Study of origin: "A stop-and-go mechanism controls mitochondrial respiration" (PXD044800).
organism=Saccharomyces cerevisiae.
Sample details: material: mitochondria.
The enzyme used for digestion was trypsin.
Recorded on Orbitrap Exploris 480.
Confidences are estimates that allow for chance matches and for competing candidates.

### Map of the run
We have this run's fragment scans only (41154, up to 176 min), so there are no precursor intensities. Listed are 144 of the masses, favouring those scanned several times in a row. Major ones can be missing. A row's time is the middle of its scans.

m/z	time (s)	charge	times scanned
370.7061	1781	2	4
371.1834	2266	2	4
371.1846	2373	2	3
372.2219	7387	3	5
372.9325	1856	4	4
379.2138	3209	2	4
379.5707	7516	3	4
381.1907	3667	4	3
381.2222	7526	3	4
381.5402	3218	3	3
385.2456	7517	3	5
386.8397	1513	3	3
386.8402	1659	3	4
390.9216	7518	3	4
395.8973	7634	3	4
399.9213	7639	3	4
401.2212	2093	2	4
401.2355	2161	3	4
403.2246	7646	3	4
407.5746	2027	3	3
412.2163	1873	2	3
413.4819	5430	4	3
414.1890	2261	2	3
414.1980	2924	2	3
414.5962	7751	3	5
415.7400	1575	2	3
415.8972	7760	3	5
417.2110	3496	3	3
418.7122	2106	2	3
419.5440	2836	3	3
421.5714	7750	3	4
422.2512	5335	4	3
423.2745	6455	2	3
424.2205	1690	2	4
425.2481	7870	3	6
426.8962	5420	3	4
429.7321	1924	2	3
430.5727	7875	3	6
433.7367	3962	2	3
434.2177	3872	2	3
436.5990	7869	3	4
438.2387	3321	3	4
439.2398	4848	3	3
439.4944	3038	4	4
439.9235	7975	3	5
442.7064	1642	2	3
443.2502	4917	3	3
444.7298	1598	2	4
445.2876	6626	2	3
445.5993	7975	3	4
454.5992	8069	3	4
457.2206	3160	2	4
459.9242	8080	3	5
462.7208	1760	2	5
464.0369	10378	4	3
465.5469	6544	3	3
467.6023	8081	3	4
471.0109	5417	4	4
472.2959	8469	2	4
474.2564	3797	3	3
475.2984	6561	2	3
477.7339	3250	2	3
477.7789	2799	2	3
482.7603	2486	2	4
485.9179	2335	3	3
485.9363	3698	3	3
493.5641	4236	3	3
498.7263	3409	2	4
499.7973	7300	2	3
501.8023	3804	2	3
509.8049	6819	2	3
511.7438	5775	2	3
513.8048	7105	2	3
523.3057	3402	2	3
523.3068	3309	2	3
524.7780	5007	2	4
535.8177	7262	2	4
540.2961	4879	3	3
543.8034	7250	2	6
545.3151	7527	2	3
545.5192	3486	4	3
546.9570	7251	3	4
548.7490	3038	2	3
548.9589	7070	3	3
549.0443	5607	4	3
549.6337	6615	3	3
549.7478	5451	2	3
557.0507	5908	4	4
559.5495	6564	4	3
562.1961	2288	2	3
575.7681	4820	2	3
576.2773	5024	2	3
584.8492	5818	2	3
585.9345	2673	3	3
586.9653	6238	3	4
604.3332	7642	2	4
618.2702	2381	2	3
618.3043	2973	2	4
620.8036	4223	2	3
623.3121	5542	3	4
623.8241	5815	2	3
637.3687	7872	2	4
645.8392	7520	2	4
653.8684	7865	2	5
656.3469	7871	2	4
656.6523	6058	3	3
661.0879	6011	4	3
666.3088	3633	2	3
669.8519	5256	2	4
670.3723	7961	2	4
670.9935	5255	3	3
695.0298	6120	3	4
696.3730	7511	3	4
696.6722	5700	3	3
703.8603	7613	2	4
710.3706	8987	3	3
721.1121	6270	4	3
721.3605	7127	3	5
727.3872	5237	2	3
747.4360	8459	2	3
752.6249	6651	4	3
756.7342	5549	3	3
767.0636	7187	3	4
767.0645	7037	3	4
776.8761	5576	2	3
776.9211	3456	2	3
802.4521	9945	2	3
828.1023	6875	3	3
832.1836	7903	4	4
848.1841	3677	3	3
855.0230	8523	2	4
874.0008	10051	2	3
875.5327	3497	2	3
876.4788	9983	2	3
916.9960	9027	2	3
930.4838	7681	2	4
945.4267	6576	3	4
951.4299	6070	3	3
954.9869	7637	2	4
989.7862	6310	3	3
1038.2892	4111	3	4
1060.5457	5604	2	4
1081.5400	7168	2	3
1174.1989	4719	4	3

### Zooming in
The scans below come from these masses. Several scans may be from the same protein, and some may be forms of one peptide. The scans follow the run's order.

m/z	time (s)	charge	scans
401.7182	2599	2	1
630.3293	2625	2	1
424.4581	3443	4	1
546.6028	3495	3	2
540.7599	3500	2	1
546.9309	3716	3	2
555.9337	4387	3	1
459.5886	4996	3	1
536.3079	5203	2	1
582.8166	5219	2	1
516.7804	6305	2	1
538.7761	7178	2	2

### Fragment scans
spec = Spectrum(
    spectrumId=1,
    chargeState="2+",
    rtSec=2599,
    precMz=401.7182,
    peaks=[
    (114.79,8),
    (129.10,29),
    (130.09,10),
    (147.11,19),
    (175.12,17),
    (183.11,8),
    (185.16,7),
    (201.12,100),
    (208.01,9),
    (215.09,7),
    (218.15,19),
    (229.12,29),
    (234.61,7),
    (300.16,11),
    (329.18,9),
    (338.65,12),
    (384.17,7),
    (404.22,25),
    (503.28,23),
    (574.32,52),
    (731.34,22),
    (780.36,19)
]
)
Assigned peaks: 201.12 a2, 574.32 y6, 129.10 y1-H2O, 229.12 b2, 404.22 y4, 503.28 y5, 218.15 y2, 147.11 y1, 300.16 b3, 130.09 y1-NH3, 329.18 y3-H2O
Peptide: DLAVGEAK
Estimated confidence: 99%

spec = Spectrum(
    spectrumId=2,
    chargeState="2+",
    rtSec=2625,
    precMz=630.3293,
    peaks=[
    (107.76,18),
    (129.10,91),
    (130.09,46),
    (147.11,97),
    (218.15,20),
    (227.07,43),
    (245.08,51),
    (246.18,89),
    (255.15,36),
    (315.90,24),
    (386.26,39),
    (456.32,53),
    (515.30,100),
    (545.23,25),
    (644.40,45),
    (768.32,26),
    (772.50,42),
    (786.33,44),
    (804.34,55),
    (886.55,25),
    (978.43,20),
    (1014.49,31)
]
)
Assigned peaks: 147.11 y1, 129.10 y1-H2O, 246.18 y2, 804.34 b7, 456.32 y4, 245.08 b2, 130.09 y1-NH3, 644.40 y6, 786.33 b7-H2O, 227.07 b2-H2O, 772.50 y7, 1014.49 b9, 886.55 y8
Peptide: (+42.01)-SDENKSTPIVK
Estimated confidence: 99%

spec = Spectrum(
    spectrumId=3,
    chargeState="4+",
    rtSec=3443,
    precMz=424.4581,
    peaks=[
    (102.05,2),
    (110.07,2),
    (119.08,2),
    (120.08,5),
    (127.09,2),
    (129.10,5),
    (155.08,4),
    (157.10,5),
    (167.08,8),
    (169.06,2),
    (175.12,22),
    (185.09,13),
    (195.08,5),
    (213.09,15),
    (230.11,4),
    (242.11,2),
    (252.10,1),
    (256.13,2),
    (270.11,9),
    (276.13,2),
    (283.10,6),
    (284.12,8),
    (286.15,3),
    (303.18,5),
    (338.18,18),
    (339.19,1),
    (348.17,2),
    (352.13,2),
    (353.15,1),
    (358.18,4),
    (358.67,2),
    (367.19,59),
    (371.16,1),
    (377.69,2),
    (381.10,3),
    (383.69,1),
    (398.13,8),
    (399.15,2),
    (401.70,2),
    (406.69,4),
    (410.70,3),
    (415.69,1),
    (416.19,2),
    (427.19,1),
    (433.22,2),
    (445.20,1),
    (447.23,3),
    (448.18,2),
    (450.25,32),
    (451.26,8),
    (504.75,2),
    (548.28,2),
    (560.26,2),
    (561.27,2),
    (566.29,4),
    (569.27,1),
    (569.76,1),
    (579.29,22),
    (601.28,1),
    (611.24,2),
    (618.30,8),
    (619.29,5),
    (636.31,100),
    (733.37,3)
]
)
Assigned peaks: 213.09 b2-NH3, 618.30 y4, 129.10 y1-H2O, 120.08 immonium F, 230.11 b2, 447.23 y6^2, 560.26 y8-H2O^2, 504.75 y7^2, 102.05 immonium E, 110.07 immonium H, 427.19 b4-H2O, 569.27 y8^2, 445.20 b4
Peptide: TQSQIEDFKYNH(+57.02)K
Estimated confidence: 30%
Also possible: TQSQIEDFK(+57.02)YNHK (confidence 5%)

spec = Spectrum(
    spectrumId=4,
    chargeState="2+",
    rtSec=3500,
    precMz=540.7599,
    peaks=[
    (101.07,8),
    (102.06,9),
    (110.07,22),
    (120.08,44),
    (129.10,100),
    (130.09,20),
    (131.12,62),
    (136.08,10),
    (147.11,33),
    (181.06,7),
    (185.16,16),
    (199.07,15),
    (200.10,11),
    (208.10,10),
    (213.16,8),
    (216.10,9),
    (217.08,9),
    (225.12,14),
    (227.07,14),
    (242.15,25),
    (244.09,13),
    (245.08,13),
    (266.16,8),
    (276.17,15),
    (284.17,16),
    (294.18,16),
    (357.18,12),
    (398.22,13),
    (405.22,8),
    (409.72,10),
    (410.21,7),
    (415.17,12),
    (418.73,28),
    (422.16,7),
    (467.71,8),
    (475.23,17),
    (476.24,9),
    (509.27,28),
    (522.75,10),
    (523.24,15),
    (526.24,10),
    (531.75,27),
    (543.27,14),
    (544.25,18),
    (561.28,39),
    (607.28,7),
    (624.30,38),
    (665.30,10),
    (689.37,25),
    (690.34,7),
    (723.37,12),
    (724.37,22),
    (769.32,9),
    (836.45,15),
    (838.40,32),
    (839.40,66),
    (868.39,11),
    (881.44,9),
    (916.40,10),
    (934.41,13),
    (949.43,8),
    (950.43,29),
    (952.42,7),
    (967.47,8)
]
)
Assigned peaks: 129.10 y1-H2O, 120.08 immonium F, 561.28 y4, 147.11 y1, 418.73 y6^2, 531.75 precursor-H2O^2, 689.37 y5, 110.07 immonium H, 130.09 y1-NH3, 544.25 y4-NH3, 284.17 y2, 836.45 y6, 227.07 b2-H2O, 543.27 y4-H2O, 398.22 y3, 934.41 b7, 245.08 b2, 415.17 int. YNH, 916.40 b7-H2O, 136.08 immonium Y, 665.30 b5-H2O, 476.24 y7^2, 102.06 a1, 217.08 a2, 266.16 y2-H2O, 467.71 b7^2, 410.21 y6-NH3^2
Peptide: EDFKYNHK
Estimated confidence: 99%

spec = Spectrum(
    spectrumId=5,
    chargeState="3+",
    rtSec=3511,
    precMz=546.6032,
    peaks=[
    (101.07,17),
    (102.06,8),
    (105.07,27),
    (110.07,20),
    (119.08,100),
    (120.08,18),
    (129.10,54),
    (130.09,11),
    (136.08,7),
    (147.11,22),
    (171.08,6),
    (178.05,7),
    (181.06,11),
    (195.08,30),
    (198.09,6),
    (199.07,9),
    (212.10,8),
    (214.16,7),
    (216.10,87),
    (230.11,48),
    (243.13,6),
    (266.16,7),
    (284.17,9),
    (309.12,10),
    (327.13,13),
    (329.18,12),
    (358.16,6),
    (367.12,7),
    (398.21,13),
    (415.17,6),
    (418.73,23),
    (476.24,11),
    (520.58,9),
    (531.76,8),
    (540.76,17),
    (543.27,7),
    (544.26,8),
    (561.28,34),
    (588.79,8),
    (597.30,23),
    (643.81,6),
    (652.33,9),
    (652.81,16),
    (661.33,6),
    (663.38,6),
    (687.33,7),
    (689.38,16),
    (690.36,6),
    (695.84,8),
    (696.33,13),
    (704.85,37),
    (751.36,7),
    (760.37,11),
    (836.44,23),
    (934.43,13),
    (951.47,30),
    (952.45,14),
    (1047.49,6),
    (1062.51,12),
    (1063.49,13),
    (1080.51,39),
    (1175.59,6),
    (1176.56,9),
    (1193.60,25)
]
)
Against scan 4, the neutral mass is about 557.28 Da heavier. Shared peaks include that scan's y1, y2, y3, y4, y5, y6, y6^2 and y7^2.
Assigned peaks: 216.10 int. QS, 129.10 y1-H2O, 230.11 b2, 1080.51 y8, 704.85 y11^2, 561.28 y4, 951.47 y7, 1193.60 y9, 836.44 y6, 418.73 y6^2, 597.30 y9^2, 147.11 y1, 110.07 immonium H, 120.08 immonium F, 540.76 y8^2, 101.07 immonium Q, 689.38 y5, 652.81 y10-NH3^2, 1063.49 y8-NH3, 696.33 y11-NH3^2, 934.43 y7-NH3, 398.21 y3, 329.18 int. SQI, 1062.51 y8-H2O, 760.37 y12-NH3^2, 130.09 y1-NH3, 476.24 y7^2, 284.17 y2, 652.33 y10-H2O^2, 1176.56 y9-NH3, 695.84 y11-H2O^2, 212.10 b2-H2O, 544.26 y4-NH3, 102.06 immonium E, 531.76 y8-H2O^2, 588.79 y9-NH3^2, 266.16 y2-H2O, 687.33 b6, 136.08 immonium Y, 1175.59 y9-H2O, 198.09 int. QS-H2O, 358.16 int. IED, 661.33 y10^2, 415.17 int. YNH, 243.13 int. IE
Peptide: TQSQIEDFKYNHK
Estimated confidence: 99%

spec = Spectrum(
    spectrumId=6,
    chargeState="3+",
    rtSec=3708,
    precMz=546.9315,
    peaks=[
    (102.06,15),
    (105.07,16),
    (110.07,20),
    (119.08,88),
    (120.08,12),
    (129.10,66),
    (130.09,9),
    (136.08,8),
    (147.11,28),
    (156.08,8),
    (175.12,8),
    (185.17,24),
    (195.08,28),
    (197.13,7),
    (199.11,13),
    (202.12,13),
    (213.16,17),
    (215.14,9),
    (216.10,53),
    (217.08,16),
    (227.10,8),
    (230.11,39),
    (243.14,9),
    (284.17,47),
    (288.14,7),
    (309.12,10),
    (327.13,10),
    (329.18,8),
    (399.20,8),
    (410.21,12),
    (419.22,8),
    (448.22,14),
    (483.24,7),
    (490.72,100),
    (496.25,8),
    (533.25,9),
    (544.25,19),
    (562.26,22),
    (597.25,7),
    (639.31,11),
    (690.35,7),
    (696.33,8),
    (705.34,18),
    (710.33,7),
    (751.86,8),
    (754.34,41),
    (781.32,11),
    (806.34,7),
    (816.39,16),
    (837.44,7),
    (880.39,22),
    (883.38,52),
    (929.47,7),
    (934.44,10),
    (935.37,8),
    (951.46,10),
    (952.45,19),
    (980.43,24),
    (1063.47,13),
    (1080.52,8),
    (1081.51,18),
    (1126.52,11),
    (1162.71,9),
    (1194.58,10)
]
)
Relative to scan 5, the neutral mass is about 0.98 Da heavier. The peaks in common include that scan's b2, y1 and y2. Shifted by that mass, divided by the ion's charge: that scan's y3 to 399.20, y4 to 562.26, y5 to 690.35, y6 to 837.44, y6^2 to 419.22.
Assigned peaks: 129.10 y1-H2O, 284.17 y2, 230.11 b2, 147.11 y1, 562.26 y4, 110.07 immonium H, 952.45 y7, 544.25 y4-H2O, 1081.51 y8, 705.34 y11^2, 102.06 immonium E, 202.12 a2, 1063.47 y8-H2O, 120.08 immonium F, 1194.58 y9, 934.44 y7-H2O, 130.09 y1-NH3, 329.18 int. SQI, 399.20 y3, 696.33 y11-H2O^2, 419.22 y6^2, 136.08 immonium Y, 690.35 y5, 837.44 y6
Peptide: TQSQIEDFKYN(+0.98)HK
Estimated confidence: 99%

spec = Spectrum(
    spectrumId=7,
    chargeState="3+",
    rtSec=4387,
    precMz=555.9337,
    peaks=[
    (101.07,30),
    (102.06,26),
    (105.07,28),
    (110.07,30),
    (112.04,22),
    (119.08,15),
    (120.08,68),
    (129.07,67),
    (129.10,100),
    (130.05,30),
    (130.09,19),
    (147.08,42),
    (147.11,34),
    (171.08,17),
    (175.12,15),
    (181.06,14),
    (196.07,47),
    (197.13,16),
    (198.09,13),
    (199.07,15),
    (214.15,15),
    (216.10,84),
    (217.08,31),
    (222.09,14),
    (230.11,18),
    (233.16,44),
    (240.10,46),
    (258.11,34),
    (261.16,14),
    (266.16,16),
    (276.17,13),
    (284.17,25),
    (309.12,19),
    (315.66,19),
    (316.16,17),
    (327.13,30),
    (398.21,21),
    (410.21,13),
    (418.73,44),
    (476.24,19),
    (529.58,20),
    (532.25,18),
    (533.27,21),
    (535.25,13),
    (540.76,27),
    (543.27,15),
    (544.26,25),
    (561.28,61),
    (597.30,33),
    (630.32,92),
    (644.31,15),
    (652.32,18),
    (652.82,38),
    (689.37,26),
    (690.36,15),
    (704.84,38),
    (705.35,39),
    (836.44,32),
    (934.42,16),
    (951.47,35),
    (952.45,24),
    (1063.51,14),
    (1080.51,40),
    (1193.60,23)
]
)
Compared with scan 5, this peptide measures about 27.99 Da heavier. The peaks in common include scan 5's y6^2, y7, y7^2, y8, y8^2, y9, y9^2 and y11^2. Shifted by that mass: that scan's b2 to 258.11.
Assigned peaks: 129.10 y1-H2O, 216.10 int. QS, 120.08 immonium F, 561.28 y4, 240.10 b2-H2O, 418.73 y6^2, 1080.51 y8, 705.35 y11^2 isotope, 704.84 y11^2, 652.82 y10-NH3^2, 951.47 y7, 147.11 y1, 258.11 b2, 597.30 y9^2, 836.44 y6, 327.13 b3-H2O, 101.07 immonium Q, 130.05 b1, 110.07 immonium H, 540.76 y8^2, 102.06 a1, 689.37 y5, 544.26 y4-NH3, 284.17 y2, 1193.60 y9, 398.21 y3, 476.24 y7^2, 130.09 y1-NH3, 230.11 a2, 652.32 y10-H2O^2, 266.16 y2-H2O, 543.27 y4-H2O, 198.09 int. QS-H2O, 276.17 int. FK, 410.21 y6-NH3^2
Peptide: (+27.99)-TQSQIEDFKYNHK
Estimated confidence: 85%

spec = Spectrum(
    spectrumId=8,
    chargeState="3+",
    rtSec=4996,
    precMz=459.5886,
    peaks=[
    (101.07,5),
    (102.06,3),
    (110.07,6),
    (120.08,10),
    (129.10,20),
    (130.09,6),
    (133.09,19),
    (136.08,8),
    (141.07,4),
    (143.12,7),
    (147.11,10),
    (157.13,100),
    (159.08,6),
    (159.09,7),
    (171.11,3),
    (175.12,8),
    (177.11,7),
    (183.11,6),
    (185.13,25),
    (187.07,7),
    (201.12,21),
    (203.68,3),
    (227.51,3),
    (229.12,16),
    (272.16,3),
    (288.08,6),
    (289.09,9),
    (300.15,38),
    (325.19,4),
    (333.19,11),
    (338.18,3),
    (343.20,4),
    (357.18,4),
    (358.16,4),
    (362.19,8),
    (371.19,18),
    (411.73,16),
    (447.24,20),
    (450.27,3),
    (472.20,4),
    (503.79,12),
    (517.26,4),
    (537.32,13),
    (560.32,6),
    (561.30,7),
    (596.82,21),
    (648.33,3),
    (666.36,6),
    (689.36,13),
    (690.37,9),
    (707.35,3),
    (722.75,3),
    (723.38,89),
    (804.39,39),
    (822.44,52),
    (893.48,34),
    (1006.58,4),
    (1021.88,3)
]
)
Assigned peaks: 157.13 a2, 723.38 y6, 822.44 y7, 300.15 int. IAD, 893.48 y8, 185.13 b2, 596.82 y11^2, 201.12 int. DL-CO, 447.24 y8^2, 371.19 b4, 229.12 int. DL, 411.73 y7^2, 537.32 y4, 503.79 y9^2, 175.12 y1, 136.08 immonium Y, 362.19 y6^2, 187.07 int. AD, 143.12 int. AV-CO, 561.30 y10^2, 159.08 int. AD-CO, 666.36 y5, 357.18 int. AVGE, 343.20 a4, 1006.58 y9, 102.06 immonium E, 171.11 int. AV, 338.18 y2
Peptide: AIADLAVGEAKYR
Estimated confidence: 99%

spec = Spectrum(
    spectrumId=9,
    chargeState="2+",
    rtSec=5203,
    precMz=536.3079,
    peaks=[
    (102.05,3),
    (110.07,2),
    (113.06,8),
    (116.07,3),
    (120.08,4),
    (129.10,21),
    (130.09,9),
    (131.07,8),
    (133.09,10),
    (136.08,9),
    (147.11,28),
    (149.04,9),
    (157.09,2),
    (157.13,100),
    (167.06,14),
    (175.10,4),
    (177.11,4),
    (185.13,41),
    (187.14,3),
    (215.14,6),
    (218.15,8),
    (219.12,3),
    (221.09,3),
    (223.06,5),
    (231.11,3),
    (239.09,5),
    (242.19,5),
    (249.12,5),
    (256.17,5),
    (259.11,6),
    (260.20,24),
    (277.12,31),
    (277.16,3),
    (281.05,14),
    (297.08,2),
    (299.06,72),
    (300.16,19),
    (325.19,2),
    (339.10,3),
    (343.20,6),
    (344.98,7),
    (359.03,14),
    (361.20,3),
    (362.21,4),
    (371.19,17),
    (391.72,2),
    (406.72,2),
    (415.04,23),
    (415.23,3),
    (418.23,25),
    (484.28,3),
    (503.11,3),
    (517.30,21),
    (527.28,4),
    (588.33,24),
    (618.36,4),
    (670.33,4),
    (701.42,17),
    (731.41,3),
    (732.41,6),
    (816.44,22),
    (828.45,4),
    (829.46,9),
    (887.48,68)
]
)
Compared with scan 8, this peptide measures about 305.14 Da lighter. Recurring here: that scan's b2 and b4. Shifted by that mass: that scan's y6 to 418.23 (y4 here), y7 to 517.30 (y5 here), y8 to 588.33 (y6 here), y9 to 701.42 (y7 here).
Assigned peaks: 157.13 a2, 887.48 y9, 185.13 b2, 147.11 y1, 418.23 y4, 588.33 y6, 816.44 y8, 129.10 y1-H2O, 517.30 y5, 300.16 int. IAD, 371.19 b4, 701.42 y7, 130.09 y1-NH3, 218.15 y2, 343.20 y3-H2O, 256.17 b3, 484.28 b5
Peptide: AIADLAVGE(+14.02)AK
Estimated confidence: 90%

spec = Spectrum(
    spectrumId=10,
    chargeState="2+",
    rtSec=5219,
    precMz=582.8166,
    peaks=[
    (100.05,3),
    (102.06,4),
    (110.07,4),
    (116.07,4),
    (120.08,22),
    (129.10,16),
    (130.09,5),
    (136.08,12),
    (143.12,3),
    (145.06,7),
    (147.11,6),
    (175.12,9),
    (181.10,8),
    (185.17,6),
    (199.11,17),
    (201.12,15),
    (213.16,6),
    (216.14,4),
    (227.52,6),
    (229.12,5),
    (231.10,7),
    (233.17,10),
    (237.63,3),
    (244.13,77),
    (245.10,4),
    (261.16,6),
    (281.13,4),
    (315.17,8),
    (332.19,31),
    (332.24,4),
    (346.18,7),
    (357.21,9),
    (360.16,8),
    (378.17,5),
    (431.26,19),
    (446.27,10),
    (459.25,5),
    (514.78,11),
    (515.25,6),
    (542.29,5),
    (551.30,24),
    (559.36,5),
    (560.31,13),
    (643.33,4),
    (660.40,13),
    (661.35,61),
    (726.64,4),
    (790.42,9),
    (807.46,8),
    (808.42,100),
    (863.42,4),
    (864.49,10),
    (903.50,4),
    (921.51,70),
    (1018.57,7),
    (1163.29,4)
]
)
Assigned peaks: no ion series assigned
Peptide: unassigned

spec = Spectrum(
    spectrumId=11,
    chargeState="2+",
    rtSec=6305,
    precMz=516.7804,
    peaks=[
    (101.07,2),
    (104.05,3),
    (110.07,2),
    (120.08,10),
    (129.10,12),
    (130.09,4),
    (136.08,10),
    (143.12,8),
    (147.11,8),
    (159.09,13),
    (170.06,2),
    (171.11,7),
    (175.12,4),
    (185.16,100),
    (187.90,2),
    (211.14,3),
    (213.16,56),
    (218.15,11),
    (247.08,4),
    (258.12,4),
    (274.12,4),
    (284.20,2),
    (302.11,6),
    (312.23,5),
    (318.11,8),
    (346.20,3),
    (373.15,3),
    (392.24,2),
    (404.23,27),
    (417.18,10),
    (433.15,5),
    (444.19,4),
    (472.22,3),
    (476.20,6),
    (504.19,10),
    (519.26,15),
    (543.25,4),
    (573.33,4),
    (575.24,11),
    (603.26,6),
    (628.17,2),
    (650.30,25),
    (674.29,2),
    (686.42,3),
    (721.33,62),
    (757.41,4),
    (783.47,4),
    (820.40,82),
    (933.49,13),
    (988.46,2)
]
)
Assigned peaks: 185.16 a2, 820.40 y7, 721.33 y6, 213.16 b2, 404.23 y3, 650.30 y5, 519.26 y4, 933.49 y8, 159.09 immonium W, 129.10 y1-H2O, 218.15 y2, 417.18 int. VAMD, 504.19 int. AMDW, 318.11 int. AMD, 143.12 int. VA-CO, 147.11 y1, 171.11 int. VA, 302.11 int. DW, 433.15 int. MDW, 312.23 b3, 130.09 y1-NH3, 258.12 int. WA, 274.12 int. DW-CO, 247.08 int. MD, 104.05 immonium M, 373.15 int. DWA, 284.20 int. LVA
Peptide: VLVAMDWAK
Estimated confidence: 99%

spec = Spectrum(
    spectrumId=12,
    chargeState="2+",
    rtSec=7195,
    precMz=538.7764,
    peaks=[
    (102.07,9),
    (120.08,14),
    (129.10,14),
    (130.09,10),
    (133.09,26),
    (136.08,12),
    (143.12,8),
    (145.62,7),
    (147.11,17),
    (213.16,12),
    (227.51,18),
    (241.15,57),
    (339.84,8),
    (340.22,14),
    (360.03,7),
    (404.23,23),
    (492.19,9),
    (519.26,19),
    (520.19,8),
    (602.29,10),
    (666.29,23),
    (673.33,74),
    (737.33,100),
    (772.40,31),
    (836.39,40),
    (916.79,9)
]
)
Relative to scan 11, this peptide measures about 43.99 Da heavier. The peaks in common include that scan's y1, y3 and y4.
Assigned peaks: 737.33 y6, 673.33 b6, 241.15 b2, 836.39 y7, 772.40 y7-CH4SO, 666.29 y5, 404.23 y3, 519.26 y4, 147.11 y1, 129.10 y1-H2O, 340.22 b3, 213.16 a2, 130.09 y1-NH3, 520.19 int. AM(+15.99)DW
Peptide: (+27.99)-VLVAM(+15.99)DWAK
Estimated confidence: 85%

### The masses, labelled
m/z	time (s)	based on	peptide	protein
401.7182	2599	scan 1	DLAVGEAK	NDE1
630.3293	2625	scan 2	(+42.01)-SDENKSTPIVK	DYN2
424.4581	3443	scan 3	TQSQIEDFKYNH(+57.02)K (only a guess)	NDE1, if the peptide is right
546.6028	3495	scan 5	TQSQIEDFKYNHK	NDE1
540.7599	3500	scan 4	EDFKYNHK	NDE1
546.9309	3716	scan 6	TQSQIEDFKYN(+0.98)HK	NDE1
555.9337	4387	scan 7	(+27.99)-TQSQIEDFKYNHK	NDE1
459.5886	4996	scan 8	AIADLAVGEAKYR	NDE1
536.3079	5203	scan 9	AIADLAVGE(+14.02)AK	NDE1
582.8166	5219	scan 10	unknown	-
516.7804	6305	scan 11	VLVAMDWAK	NDE1
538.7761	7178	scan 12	(+27.99)-VLVAM(+15.99)DWAK	NDE1

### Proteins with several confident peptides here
- Scans 1, 4, 5, 6, 7, 8, 9, 11 and 12: 6 peptides of External NADH-ubiquinone oxidoreductase 1, mitochondrial (NDE1, P40215). These scans cover residues 482-494, 505-517 and 542-550 of its 560 residues. Scan 3 may belong here too.